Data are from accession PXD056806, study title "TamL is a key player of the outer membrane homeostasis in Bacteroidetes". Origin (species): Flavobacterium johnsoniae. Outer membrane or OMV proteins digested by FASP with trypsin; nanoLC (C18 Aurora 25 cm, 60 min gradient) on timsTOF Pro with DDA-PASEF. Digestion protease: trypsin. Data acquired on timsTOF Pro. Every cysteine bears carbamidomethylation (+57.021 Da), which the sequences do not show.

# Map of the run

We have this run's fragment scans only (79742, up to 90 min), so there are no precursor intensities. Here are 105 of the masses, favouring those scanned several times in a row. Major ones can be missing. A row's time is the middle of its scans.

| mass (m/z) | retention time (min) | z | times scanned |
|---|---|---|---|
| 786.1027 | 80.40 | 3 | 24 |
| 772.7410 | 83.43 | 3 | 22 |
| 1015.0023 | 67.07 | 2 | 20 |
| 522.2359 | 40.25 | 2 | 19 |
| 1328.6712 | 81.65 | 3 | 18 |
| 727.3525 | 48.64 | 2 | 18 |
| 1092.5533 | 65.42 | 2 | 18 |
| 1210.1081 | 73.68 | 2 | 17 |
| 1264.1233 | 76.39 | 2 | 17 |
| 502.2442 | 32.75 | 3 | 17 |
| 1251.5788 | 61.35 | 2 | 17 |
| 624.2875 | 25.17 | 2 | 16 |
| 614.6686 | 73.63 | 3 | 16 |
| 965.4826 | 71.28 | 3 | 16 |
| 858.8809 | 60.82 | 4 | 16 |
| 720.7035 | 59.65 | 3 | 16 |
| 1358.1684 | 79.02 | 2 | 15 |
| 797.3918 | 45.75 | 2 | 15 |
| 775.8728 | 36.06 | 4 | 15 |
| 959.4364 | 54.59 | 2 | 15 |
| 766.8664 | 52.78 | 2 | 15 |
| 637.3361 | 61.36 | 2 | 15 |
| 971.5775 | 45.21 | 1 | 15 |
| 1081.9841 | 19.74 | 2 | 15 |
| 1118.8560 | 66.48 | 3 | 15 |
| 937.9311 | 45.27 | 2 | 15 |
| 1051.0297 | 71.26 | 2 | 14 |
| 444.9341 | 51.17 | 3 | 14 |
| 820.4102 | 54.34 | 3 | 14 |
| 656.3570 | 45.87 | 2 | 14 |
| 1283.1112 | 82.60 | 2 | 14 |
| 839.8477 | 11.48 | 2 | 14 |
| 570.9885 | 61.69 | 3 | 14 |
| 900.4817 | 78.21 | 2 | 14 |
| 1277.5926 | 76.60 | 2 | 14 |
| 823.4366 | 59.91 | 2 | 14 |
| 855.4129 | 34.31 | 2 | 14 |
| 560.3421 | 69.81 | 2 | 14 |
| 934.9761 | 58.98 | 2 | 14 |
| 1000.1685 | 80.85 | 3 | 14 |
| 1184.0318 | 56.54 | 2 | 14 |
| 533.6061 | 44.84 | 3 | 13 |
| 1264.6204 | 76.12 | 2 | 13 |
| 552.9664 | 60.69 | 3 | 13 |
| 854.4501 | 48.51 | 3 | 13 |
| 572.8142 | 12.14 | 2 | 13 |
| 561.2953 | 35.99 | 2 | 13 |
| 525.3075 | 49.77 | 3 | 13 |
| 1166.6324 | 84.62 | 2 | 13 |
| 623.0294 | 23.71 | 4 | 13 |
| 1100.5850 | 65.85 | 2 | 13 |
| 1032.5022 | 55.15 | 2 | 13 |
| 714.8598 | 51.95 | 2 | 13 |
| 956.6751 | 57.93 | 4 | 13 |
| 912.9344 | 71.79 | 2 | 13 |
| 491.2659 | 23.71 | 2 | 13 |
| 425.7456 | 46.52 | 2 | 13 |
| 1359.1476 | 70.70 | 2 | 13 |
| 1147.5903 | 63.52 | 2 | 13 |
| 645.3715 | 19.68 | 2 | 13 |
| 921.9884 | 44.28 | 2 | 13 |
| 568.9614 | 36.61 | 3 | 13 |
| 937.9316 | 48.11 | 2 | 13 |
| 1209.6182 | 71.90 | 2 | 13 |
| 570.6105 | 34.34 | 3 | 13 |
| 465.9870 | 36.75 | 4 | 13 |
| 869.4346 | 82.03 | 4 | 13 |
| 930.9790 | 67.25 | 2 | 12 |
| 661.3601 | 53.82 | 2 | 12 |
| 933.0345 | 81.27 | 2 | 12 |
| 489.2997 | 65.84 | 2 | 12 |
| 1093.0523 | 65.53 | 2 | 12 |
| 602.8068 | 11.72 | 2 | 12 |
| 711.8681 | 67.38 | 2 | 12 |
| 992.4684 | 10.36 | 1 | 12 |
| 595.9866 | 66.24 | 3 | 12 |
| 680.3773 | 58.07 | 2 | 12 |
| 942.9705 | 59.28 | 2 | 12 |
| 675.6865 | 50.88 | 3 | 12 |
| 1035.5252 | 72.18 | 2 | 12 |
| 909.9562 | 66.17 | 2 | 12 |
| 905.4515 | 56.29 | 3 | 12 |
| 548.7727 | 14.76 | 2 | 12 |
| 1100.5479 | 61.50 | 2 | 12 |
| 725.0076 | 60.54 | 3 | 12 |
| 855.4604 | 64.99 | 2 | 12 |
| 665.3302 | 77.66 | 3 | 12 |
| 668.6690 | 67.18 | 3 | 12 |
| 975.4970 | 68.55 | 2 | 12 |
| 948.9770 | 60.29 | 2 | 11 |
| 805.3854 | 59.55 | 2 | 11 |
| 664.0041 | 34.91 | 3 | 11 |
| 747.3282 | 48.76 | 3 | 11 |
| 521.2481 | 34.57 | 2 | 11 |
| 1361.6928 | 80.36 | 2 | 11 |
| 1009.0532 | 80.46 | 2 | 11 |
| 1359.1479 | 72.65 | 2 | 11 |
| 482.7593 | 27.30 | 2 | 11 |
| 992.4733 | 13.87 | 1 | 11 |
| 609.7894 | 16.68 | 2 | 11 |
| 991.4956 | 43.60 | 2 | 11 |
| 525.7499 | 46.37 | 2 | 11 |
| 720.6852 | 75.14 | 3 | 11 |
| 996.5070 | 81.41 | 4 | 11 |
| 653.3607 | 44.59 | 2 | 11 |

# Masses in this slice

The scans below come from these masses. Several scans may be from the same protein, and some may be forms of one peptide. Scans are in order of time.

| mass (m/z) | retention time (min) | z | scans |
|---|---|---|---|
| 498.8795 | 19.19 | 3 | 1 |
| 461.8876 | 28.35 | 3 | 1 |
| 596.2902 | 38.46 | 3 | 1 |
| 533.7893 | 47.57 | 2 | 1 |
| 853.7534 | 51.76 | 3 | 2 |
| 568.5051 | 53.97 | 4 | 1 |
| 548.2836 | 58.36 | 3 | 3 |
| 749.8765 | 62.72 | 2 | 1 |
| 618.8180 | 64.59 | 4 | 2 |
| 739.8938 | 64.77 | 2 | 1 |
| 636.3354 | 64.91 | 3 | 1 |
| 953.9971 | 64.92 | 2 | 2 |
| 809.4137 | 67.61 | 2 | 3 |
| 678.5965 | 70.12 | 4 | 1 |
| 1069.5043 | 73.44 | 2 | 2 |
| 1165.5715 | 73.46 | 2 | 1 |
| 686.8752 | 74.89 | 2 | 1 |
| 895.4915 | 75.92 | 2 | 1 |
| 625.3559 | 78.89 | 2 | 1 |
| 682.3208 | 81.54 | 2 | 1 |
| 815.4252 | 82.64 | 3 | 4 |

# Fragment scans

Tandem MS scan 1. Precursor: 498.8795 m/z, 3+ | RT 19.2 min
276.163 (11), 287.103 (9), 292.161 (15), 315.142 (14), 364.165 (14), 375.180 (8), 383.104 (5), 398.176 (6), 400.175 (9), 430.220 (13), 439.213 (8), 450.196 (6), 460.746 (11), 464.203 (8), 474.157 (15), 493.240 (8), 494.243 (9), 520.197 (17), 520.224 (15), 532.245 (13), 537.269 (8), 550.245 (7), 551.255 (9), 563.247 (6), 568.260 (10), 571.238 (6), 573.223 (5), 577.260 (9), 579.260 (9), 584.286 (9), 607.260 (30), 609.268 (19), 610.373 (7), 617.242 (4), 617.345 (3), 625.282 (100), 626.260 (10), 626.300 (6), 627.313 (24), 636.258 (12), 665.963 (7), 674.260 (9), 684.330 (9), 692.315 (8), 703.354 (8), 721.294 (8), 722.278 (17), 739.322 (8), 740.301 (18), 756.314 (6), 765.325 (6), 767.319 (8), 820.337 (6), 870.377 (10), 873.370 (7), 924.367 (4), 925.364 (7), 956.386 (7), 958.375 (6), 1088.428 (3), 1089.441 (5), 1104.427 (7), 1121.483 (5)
Leading candidate: MDKYSNMGEYKE
P(correct): 0.90
Assignments:
439.21  y3+
493.24  internal KYSN
520.20  b9-NH3++
520.22  b4-H2O+
550.25  y4-H2O+
568.26  y4+
607.26  b5-H2O+
625.28  y5+
721.29  b6-H2O+
722.28  b6-NH3+
739.32  b6+
756.31  y6+
870.38  y7+

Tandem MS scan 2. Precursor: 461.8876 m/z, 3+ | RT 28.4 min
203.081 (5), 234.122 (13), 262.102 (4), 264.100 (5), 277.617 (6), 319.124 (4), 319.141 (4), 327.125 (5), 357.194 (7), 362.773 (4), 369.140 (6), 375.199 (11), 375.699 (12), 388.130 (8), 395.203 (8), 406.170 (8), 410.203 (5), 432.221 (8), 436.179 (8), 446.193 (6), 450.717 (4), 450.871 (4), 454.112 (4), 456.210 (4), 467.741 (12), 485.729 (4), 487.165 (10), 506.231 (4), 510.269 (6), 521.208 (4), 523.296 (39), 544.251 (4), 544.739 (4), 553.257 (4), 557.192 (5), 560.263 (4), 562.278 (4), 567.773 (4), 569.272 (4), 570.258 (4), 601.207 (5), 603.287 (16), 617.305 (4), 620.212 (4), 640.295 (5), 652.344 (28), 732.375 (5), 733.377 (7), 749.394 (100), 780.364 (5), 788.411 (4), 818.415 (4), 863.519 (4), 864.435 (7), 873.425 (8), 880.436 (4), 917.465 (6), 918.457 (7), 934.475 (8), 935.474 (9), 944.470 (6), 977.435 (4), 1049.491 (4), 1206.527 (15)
Leading candidate: NFGMANPEGYRK
P(correct): 0.99
Assignments:
234.12  a2+
319.14  b3+
375.20  y6++
432.22  y7++
456.21  prec-NH3+++
467.74  y8++
521.21  b5+
523.30  y4+
553.26  y10-NH3++
603.29  internal PEGYR
652.34  y5+
732.38  y6-NH3+
749.39  y6+
917.47  y8-NH3+
934.48  y8+
935.47  y8+ iso1

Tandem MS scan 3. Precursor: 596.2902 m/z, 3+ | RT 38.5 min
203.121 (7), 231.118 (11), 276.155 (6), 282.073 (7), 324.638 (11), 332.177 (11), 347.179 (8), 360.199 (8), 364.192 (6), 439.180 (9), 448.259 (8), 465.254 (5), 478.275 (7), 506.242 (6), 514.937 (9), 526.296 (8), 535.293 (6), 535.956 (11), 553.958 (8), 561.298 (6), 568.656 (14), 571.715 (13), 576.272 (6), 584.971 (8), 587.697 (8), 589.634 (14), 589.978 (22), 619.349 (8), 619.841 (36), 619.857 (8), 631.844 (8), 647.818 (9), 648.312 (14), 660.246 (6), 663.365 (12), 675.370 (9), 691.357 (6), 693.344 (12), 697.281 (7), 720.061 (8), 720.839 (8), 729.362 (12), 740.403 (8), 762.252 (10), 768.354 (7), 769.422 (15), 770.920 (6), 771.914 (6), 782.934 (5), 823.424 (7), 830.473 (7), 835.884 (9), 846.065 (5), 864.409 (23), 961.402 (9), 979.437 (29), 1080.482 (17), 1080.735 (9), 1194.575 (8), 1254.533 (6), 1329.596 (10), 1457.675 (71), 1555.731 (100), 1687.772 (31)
Leading candidate: VMVYTLTDSDTNKDGK
P(correct): 0.99
Assignments:
203.12  a2+
231.12  b2+
561.30  y5+
647.82  y12++
720.84  y13-NH3++
835.88  y15-NH3++
864.41  y8+
979.44  y9+
1080.48  y10+
1457.68  y13+
1687.77  y15+

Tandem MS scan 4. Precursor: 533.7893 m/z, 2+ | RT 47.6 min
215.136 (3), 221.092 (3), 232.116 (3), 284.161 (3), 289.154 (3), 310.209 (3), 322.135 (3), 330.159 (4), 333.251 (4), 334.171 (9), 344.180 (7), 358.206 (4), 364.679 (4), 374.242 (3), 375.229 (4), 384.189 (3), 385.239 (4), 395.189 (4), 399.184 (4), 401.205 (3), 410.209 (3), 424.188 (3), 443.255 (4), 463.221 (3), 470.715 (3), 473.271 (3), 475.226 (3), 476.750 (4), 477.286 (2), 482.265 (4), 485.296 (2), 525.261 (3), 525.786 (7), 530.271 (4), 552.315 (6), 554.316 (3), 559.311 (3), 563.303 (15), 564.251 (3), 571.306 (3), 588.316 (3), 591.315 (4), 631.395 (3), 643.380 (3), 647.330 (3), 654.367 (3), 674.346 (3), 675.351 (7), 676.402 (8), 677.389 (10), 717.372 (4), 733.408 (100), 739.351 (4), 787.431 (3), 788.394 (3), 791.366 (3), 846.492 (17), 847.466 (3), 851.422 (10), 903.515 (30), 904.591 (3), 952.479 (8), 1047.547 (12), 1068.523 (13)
Leading candidate: YGIGLTEVSK
P(correct): 0.90
Assignments:
221.09  b2+
344.18  internal LTE
358.21  y7-H2O++
401.21  internal GLTE
443.26  y9-H2O++
563.30  y5+
733.41  y7+
846.49  y8+
903.52  y9+

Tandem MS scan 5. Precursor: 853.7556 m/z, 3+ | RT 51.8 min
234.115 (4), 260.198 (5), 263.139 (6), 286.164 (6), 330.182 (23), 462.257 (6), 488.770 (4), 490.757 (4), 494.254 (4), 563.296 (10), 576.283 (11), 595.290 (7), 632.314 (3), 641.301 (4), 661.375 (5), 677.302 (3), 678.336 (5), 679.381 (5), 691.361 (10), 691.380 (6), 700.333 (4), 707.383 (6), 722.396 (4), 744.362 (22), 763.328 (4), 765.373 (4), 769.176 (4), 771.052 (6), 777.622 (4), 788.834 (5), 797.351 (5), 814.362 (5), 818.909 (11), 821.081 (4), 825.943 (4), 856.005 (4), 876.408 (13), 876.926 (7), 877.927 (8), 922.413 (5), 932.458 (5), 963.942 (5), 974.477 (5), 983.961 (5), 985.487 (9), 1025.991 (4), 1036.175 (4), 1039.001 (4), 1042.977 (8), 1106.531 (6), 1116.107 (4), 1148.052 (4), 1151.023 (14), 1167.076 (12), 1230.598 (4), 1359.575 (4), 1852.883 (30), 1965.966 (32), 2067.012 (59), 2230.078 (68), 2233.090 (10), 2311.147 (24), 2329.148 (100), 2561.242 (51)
Leading candidate: VMVYTLTDSDTNKDGKIDTSDIK
P(correct): 0.99
Assignments:
260.20  y2+
263.14  internal VY
330.18  b3+
462.26  y4+
488.77  y9++
576.28  b5-H2O+
678.34  y6+
707.38  b6+
818.91  y15++
932.46  b17-H2O++
974.48  y18-H2O++
1106.53  y20-H2O++
1230.60  y22++
1852.88  y17+
1965.97  y18+
2067.01  y19+
2230.08  y20+
2311.15  y21-H2O+
2329.15  y21+

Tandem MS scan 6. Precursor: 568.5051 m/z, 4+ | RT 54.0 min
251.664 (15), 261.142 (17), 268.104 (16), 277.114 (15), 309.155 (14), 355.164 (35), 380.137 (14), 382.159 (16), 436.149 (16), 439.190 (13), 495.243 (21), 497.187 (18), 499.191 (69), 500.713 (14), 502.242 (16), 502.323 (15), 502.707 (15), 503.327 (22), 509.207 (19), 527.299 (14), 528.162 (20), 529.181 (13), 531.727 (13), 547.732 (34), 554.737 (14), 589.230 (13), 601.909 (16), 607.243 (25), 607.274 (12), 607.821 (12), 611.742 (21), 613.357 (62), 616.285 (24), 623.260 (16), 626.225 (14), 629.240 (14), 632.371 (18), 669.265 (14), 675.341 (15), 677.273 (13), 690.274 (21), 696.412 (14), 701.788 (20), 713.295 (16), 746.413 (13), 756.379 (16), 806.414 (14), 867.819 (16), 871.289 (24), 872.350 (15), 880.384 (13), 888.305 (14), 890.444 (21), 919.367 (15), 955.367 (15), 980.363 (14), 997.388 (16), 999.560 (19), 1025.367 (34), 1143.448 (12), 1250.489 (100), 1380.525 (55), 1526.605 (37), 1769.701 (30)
Leading candidate: CGHAAMMEHPQEFNEILEK
P(correct): 0.90
Assignments:
251.66  y4++
380.14  b7++
497.19  b5+
502.32  y4+
613.36  y5-H2O+
690.27  b12++
888.31  b8+
1025.37  b9+
1250.49  b11+
1526.61  b13+
1769.70  b15+

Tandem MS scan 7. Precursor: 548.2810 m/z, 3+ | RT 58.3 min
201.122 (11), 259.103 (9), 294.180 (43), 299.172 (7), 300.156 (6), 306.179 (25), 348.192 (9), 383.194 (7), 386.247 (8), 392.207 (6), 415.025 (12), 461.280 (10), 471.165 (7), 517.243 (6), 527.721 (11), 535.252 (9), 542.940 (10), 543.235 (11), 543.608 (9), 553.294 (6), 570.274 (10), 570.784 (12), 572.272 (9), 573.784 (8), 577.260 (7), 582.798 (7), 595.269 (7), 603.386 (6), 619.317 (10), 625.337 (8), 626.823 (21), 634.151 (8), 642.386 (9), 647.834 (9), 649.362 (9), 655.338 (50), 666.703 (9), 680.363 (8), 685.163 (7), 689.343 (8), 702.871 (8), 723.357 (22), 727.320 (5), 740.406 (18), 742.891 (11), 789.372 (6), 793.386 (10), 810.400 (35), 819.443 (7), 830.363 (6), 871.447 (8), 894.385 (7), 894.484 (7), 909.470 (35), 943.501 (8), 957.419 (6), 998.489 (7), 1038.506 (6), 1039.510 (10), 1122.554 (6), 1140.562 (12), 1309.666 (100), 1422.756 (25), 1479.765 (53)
Compared with scan 4, this peptide measures about 576.26 Da heavier. Moved by the same mass: scan 4's y7+ to 1309.67 (y12+ here), y8+ to 1422.76 (y13+ here), y9+ to 1479.77 (y14+ here).
Leading candidate: YGIGLTEVSKDADFK
P(correct): 0.99
Assignments:
294.18  y2+
306.18  a3+
570.27  y10++
573.78  b11-NH3++
577.26  y5-H2O+
595.27  y5+
626.82  y11++
655.34  y12++
702.87  y13-H2O++
723.36  y6+
793.39  y7-NH3+
810.40  y7+
909.47  y8+
1038.51  y9+
1309.67  y12+
1422.76  y13+
1479.77  y14+

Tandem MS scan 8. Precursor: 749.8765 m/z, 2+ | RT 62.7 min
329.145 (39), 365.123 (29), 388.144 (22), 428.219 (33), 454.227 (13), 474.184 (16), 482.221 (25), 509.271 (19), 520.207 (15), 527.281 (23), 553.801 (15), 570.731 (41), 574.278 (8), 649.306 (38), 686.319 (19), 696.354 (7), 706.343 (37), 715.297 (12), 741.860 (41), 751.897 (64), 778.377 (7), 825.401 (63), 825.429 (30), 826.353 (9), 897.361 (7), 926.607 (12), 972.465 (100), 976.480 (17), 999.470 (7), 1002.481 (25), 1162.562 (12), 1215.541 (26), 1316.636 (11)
Leading candidate: ALVNEFEYDGTIK
P(correct): 0.90
Assignments:
509.27  b5-H2O+
527.28  b5+
649.31  y11-NH3++
696.35  y6+
825.40  y7+
972.47  y8+
1215.54  y10+

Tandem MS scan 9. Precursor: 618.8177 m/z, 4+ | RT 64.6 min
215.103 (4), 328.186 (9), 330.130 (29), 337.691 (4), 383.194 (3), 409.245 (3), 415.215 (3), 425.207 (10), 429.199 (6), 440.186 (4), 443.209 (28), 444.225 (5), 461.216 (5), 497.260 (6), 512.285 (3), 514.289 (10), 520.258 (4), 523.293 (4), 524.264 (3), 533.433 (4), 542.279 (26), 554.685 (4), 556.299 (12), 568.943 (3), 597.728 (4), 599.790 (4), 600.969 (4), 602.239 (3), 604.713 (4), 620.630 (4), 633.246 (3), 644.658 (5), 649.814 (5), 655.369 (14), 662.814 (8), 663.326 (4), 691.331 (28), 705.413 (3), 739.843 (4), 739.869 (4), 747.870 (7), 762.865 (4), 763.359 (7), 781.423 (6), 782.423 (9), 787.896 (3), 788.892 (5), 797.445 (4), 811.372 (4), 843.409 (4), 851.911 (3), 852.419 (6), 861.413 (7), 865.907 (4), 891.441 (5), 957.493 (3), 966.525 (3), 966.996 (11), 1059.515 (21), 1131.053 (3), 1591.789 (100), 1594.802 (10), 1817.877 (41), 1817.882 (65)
Leading candidate: LVDDVIPEPLGGAHYDRETTFK
P(correct): 0.99
Assignments:
215.10  internal VD
328.19  b3+
330.13  internal VDD
425.21  b4-H2O+
429.20  internal VDDV
443.21  b4+
461.22  y12+++
514.29  a5+
524.26  b5-H2O+
542.28  b5+
655.37  b6+
662.81  y11++
691.33  y12++
747.87  y13++
781.42  y6+
787.90  y14-NH3++
788.89  b15++
851.91  y15-H2O++
852.42  y15-NH3++
1059.52  y8+
1591.79  y14+
1817.88  y16+

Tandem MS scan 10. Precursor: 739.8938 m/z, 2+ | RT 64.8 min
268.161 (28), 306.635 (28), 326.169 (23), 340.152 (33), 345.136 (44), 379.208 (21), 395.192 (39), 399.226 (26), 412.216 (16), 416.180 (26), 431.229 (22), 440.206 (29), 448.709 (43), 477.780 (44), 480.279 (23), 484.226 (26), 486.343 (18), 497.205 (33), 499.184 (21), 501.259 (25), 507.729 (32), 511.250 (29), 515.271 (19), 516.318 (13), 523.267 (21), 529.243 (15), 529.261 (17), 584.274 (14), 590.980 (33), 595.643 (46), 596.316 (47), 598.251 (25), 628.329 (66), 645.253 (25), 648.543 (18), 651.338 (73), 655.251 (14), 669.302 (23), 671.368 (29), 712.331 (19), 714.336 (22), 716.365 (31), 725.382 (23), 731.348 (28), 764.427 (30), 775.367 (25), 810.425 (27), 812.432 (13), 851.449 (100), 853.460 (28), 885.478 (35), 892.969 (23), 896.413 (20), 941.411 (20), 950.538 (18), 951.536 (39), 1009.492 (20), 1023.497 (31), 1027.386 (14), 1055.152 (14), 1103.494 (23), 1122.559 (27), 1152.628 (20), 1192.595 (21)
Leading candidate: ISGAEAVSIGNSVFK
P(correct): 0.90
Assignments:
440.21  b5-H2O+
480.28  y4+
511.25  b6-H2O+
529.26  b6+
628.33  b7+
651.34  y6+
764.43  y7+
810.43  b9-H2O+
851.45  y8+
885.48  b10+
950.54  y9+

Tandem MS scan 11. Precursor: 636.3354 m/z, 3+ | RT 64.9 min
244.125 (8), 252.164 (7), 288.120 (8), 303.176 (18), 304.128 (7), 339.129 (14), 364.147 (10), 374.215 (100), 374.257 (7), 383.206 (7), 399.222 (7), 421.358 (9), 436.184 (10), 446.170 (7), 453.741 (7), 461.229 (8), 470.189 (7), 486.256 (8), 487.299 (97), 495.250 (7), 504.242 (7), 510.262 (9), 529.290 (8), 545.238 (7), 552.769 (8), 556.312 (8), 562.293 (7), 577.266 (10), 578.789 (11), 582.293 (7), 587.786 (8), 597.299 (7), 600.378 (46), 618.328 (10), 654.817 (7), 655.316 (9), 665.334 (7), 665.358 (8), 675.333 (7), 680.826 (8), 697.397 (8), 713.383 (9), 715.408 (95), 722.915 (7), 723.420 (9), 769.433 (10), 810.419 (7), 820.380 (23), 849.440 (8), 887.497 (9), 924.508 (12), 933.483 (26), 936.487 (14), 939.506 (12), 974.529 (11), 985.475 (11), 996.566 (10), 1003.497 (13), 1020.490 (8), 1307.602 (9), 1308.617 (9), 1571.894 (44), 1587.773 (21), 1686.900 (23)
Leading candidate: GYNELKDLSTADLIAQR
P(correct): 0.99
Assignments:
288.12  internal TAD
303.18  y2+
374.22  y3+
446.17  b4-H2O+
486.26  internal ELKD
487.30  y4+
552.77  b10-NH3++
577.27  b5+
587.79  b11-H2O++
600.38  y5+
697.40  y6-H2O+
715.41  y6+
769.43  y7-NH3+
820.38  b7+
887.50  y8+
933.48  b8+
974.53  y9+
1020.49  b9+
1307.60  b12+
1587.77  b15-NH3+
1686.90  y15+

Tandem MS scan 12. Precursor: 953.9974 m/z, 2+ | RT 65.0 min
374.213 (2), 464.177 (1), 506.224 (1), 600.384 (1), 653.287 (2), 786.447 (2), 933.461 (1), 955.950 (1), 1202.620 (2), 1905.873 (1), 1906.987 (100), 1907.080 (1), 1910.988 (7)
Leading candidate: GYNELKDLSTADLIAQR
P(correct): 0.90
Assignments:
374.21  y3+
464.18  b4+
600.38  y5+
786.45  y7+
933.46  b8+
1202.62  y11+
1906.99  prec+

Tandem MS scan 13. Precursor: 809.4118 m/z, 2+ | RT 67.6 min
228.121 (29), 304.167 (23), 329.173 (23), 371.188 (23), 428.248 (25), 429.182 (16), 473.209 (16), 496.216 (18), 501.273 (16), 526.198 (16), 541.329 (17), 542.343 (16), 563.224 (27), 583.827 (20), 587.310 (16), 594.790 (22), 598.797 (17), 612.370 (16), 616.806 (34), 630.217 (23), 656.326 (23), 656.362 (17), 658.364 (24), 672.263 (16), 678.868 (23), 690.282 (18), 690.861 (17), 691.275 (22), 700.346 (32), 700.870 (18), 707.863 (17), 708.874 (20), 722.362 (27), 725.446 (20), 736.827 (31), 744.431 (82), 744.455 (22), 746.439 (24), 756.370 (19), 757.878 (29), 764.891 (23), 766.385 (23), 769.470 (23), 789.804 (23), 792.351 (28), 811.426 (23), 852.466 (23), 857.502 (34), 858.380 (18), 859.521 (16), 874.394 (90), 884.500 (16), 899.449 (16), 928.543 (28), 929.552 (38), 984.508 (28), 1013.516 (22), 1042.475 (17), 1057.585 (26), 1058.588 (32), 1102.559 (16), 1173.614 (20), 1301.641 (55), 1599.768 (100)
Leading candidate: SMLNDEAIKVEALNA
P(correct): 0.99
Assignments:
304.17  a3+
371.19  y4-NH3+
428.25  internal KVEA
429.18  b4-NH3+
672.26  b6-H2O+
690.28  b6+
707.86  b13++
744.43  y7+
756.37  b14-NH3++
764.89  b14++
857.50  y8+
874.39  b8+
928.54  y9+
1057.59  y10+
1058.59  y10+ iso1
1301.64  b12+

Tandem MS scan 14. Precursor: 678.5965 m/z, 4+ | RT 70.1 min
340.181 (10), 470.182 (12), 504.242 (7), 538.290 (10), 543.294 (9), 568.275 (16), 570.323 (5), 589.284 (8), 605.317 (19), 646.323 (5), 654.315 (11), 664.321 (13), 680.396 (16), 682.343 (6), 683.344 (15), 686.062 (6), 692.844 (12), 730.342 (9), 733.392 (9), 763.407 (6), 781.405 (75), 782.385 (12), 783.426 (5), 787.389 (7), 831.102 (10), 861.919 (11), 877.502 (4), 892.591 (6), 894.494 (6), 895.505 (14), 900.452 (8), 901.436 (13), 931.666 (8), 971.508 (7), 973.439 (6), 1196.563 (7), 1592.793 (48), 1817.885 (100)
Compared with scan 9, this peptide measures about 239.12 Da heavier. Shared peaks include that scan's y16+. Moved by the same mass: scan 9's b5+ to 781.41 (b7+ here), b6+ to 894.49 (b8+ here).
Leading candidate: [-17.0265]-QKLVDDVIPEPLGGAHYDRETTFK
P(correct): 0.60
Not ruled out: anything else [0.40]
Assignments:
654.32  y11-NH3++
664.32  b6-H2O+
682.34  b6+
763.41  b7-H2O+
781.41  b7+
787.39  y14-H2O++
894.49  b8+
900.45  y16-H2O++
1196.56  y9+
1817.89  y16+

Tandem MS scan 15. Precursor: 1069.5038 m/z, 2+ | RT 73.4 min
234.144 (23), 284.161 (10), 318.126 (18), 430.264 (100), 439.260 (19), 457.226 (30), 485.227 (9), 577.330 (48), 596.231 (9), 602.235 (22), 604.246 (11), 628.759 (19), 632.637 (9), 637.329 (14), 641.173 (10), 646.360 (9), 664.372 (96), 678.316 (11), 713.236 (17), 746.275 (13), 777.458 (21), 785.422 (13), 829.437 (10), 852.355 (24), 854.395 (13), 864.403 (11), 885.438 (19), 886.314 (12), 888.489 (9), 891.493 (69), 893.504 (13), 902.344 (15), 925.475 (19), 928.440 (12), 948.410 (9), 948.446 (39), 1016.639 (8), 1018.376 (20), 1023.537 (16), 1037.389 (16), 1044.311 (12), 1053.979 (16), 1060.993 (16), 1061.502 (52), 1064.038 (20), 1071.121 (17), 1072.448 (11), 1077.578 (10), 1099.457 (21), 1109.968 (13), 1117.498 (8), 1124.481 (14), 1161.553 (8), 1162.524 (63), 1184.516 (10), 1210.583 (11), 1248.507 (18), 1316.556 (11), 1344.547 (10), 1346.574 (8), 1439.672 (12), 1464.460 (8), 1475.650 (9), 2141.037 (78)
Leading candidate: IEVDEDDNSVMNISFPVSK
P(correct): 0.90
Assignments:
234.14  y2+
284.16  internal PVS
430.26  y4+
457.23  b4+
577.33  y5+
646.36  y6-H2O+
664.37  y6+
777.46  y7+
891.49  y8+
948.45  y17++
1060.99  prec-NH3++
1099.46  b10-NH3+
1344.55  b12-NH3+

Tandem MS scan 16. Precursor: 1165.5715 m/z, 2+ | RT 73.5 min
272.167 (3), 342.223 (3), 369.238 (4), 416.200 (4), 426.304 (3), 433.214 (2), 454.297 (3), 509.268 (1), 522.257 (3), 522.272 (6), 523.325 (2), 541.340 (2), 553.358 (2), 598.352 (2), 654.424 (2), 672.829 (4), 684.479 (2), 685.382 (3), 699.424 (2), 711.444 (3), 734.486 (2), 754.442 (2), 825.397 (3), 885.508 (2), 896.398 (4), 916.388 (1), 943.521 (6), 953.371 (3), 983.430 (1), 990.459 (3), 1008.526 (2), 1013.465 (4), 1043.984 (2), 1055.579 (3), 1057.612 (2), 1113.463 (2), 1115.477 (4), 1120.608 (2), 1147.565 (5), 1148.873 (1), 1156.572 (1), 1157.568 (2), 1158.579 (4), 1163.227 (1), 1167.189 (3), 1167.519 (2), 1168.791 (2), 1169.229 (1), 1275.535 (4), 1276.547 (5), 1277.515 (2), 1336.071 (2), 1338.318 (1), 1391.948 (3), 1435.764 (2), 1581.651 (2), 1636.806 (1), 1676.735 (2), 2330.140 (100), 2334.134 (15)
Leading candidate: VAGLVITGSSGLYESAMGDSYPR
P(correct): 0.80
Not ruled out: VAGLVTIGSSGLYESAMGDSYPR [0.05]
The order of two neighbouring residues is in doubt.
Assignments (top candidate):
522.27  y4+
654.42  b7+
711.44  b8+
885.51  b10+
896.40  y8+
983.43  y9+
1156.57  prec-H2O++
1275.54  y11+
1276.55  y11+ iso1
1676.74  y16+
2330.14  prec+

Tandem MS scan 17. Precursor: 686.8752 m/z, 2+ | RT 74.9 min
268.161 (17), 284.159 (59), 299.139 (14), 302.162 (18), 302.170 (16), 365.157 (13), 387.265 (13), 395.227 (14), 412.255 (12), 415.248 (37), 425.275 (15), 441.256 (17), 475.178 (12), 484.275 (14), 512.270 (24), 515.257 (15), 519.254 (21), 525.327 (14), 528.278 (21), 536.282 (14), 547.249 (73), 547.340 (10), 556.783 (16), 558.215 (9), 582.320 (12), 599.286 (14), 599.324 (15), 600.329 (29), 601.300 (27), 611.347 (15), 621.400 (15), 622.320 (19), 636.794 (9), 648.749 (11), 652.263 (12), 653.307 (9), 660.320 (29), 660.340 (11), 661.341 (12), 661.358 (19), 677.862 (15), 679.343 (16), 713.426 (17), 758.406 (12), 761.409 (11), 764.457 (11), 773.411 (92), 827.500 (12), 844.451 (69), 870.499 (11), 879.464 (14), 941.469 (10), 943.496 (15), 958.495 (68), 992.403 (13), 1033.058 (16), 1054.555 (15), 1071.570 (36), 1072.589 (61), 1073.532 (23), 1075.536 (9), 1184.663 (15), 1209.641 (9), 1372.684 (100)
Leading candidate: STLLNALLNEER
P(correct): 0.99
Assignments:
284.16  b3-H2O+
302.17  b3+
412.26  internal LLNA
415.25  b4+
512.27  b5-NH3+
547.25  y4+
582.32  b6-H2O+
600.33  b6+
660.34  y5+
677.86  prec-H2O++
713.43  b7+
773.41  y6+
844.45  y7+
941.47  y8-NH3+
958.50  y8+
1054.56  y9-NH3+
1071.57  y9+
1184.66  y10+

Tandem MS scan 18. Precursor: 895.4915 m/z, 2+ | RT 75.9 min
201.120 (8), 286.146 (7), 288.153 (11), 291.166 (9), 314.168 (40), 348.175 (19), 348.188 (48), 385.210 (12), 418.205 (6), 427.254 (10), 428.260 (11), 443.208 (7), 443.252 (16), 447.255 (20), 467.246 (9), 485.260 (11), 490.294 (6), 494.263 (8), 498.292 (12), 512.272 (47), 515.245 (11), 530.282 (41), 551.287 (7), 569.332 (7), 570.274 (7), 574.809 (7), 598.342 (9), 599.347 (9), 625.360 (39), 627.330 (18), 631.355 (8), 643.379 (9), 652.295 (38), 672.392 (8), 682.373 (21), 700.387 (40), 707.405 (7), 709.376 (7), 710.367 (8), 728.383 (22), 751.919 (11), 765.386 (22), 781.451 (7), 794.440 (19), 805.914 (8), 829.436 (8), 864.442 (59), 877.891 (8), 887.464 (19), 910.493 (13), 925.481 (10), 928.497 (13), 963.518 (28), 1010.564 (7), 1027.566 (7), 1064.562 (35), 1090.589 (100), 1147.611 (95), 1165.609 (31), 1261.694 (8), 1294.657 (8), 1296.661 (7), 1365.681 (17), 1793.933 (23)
Leading candidate: SLSLELGPQASFLVSNK
P(correct): 0.99
Assignments:
288.15  b3+
348.19  y3+
443.25  internal LSLE
447.26  y4+
512.27  b5-H2O+
530.28  b5+
625.36  b6-H2O+
672.39  a7+
682.37  b7-H2O+
700.39  b7+
707.41  y6+
751.92  y14++
794.44  y7+
1090.59  y10+
1147.61  y11+
Probable second peptide in the scan: IAELAETTVVIETMSGK [z=2] - y3+ 291.17, b4+ 427.25, b5+ 498.29, b6+ 627.33, y6+ 652.30, b7+ 728.38, y7+ 765.39, b9+ 928.50, y9+ 963.52, b10+ 1027.57, y10+ 1064.56, y11+ 1165.61, y12+ 1294.66

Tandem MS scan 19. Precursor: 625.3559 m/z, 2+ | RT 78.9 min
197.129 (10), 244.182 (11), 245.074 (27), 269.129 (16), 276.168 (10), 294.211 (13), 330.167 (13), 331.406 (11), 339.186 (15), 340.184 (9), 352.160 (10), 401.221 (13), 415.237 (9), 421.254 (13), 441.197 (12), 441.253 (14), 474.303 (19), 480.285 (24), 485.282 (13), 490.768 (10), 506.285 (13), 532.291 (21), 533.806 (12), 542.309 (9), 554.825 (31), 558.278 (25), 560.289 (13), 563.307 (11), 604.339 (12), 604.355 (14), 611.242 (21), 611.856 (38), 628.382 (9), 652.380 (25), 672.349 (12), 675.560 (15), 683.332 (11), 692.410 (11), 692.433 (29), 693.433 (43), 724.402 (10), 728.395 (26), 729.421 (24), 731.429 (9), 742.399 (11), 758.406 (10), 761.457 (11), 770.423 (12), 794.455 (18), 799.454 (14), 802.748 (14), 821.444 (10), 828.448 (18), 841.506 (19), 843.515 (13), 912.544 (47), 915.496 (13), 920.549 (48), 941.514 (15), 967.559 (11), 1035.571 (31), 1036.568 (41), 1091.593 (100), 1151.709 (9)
Leading candidate: TLDEVLVSVFK
P(correct): 0.90
Assignments:
197.13  b2-H2O+
330.17  b3+
441.20  b4-H2O+
480.29  y4+
558.28  b5+
692.43  y6+
770.42  b7+
920.55  y8+
1035.57  y9+

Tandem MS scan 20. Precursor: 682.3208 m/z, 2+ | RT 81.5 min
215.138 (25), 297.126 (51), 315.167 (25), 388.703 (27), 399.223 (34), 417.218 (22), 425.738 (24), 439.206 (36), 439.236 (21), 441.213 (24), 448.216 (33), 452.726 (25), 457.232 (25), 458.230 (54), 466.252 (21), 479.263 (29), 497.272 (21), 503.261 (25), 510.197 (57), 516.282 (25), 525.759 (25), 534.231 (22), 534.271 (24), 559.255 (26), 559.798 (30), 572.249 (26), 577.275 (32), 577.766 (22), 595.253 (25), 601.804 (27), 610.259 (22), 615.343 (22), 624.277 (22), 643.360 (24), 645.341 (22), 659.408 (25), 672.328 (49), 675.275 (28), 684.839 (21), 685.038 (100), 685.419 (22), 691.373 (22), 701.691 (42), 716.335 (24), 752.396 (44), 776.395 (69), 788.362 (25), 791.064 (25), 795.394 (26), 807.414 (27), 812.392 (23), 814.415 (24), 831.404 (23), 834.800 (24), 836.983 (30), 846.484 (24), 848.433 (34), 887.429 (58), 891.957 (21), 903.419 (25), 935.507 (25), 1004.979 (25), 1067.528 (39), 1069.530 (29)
Leading candidate: NSVFQLSAGYMF
P(correct): 0.90
Assignments:
297.13  y2+
448.22  b4+
559.26  b5-NH3+
672.33  b6-NH3+
675.28  y6+
776.40  b7+
788.36  y7+
887.43  b9-NH3+
1067.53  b10+

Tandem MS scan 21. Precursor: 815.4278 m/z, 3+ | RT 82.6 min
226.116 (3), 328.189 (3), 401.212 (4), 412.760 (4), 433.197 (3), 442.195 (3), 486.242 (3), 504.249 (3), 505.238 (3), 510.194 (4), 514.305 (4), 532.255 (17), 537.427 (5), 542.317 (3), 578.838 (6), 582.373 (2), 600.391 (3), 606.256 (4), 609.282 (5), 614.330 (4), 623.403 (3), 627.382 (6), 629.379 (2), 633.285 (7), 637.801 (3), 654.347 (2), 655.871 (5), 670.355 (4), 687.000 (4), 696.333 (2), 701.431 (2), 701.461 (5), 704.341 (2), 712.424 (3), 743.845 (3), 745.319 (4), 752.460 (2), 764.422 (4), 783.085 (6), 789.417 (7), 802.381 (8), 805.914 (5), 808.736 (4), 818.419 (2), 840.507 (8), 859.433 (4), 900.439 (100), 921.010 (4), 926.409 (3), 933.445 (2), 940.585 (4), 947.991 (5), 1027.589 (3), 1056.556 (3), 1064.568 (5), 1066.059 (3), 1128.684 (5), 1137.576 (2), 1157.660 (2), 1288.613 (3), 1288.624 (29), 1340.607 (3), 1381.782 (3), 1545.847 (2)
Leading candidate: FGIPVLTLVDTPGAYPGLEAEER
P(correct): 0.90
Assignments:
226.12  internal PGA
328.19  internal LVD
433.20  y3+
504.25  y4+
514.31  b5+
532.26  y9++
627.38  b6+
633.29  y5+
743.85  y14-H2O++
802.38  y15++
900.44  y8+
940.59  b9+
1288.61  y12+
1381.78  b14+

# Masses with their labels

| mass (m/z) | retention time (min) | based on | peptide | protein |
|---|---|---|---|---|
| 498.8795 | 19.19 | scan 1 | MDKYSNMGEYKE | accA |
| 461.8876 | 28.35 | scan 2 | NFGMANPEGYRK | accA |
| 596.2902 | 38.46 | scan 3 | VMVYTLTDSDTNKDGK | EF-hand domain-containing protein (A0A1M5KIX2) |
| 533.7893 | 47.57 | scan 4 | YGIGLTEVSK | Outer membrane protein beta-barrel domain-containing protein (A5FNR2) |
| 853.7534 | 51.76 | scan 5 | VMVYTLTDSDTNKDGKIDTSDIK | EF-hand domain-containing protein (A0A1M5KIX2) |
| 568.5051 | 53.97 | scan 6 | CGHAAMMEHPQEFNEILEK | Pimeloyl-ACP methyl ester carboxylesterase (A0A1M5FTS3) |
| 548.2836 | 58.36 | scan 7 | YGIGLTEVSKDADFK | Outer membrane protein beta-barrel domain-containing protein (A5FNR2) |
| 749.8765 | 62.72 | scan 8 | ALVNEFEYDGTIK | Probable ATP-binding protein YbiT (A5FIR9) |
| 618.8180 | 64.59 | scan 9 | LVDDVIPEPLGGAHYDRETTFK | accA |
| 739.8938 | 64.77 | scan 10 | ISGAEAVSIGNSVFK | mnmE |
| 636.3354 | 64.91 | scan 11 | GYNELKDLSTADLIAQR | accA |
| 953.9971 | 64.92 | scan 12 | GYNELKDLSTADLIAQR | accA |
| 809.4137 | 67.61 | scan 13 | SMLNDEAIKVEALNA | Fe-S cluster biogenesis protein NfuA, 4Fe-4S-binding domain (A0A1M5G3D3) |
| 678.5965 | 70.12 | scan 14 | [-17.0265]-QKLVDDVIPEPLGGAHYDRETTFK (uncertain) | accA, if the peptide is right |
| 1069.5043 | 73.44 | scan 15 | IEVDEDDNSVMNISFPVSK | Probable ATP-binding protein YbiT (A5FIR9) |
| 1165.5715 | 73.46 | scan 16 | VAGLVITGSSGLYESAMGDSYPR (uncertain) | Pimeloyl-ACP methyl ester carboxylesterase (A0A1M5FTS3), if the peptide is right |
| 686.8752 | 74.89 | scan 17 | STLLNALLNEER | mnmE |
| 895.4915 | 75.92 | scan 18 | SLSLELGPQASFLVSNK | Outer membrane protein beta-barrel domain-containing protein (A5FNR2) |
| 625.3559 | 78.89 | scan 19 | TLDEVLVSVFK | mnmE |
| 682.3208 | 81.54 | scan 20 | NSVFQLSAGYMF | Outer membrane protein beta-barrel domain-containing protein (A5FNR2) |
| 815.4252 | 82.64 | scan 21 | FGIPVLTLVDTPGAYPGLEAEER | accA |

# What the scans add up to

- Scans 1, 2, 9, 11, 12 and 21: 5 peptides of Acetyl-coenzyme A carboxylase carboxyl transferase subunit alpha (accA, A5FNY7). These scans cover residues 127-138, 149-171, 259-280 and 289-317 of its 317 residues. Scan 14 may belong here too.
- Scans 3 and 5: 2 peptides of EF-hand domain-containing protein (SAMN05444388_10398, A0A1M5KIX2). These scans cover residues 151-173 of its 247 residues.
- Scans 4, 7, 18 and 20: 4 peptides of Outer membrane protein beta-barrel domain-containing protein (Fjoh_0127, A5FNR2). These scans cover residues 111-127 and 160-186 of its 186 residues.
- Scans 8 and 15: 2 peptides of Probable ATP-binding protein YbiT (Fjoh_1860, A5FIR9). These scans cover residues 303-321 and 372-384 of its 637 residues.
- Scans 10, 17 and 19: 3 peptides of tRNA modification GTPase MnmE (mnmE, A5FGE0). These scans cover residues 24-38, 64-74 and 235-246 of its 466 residues.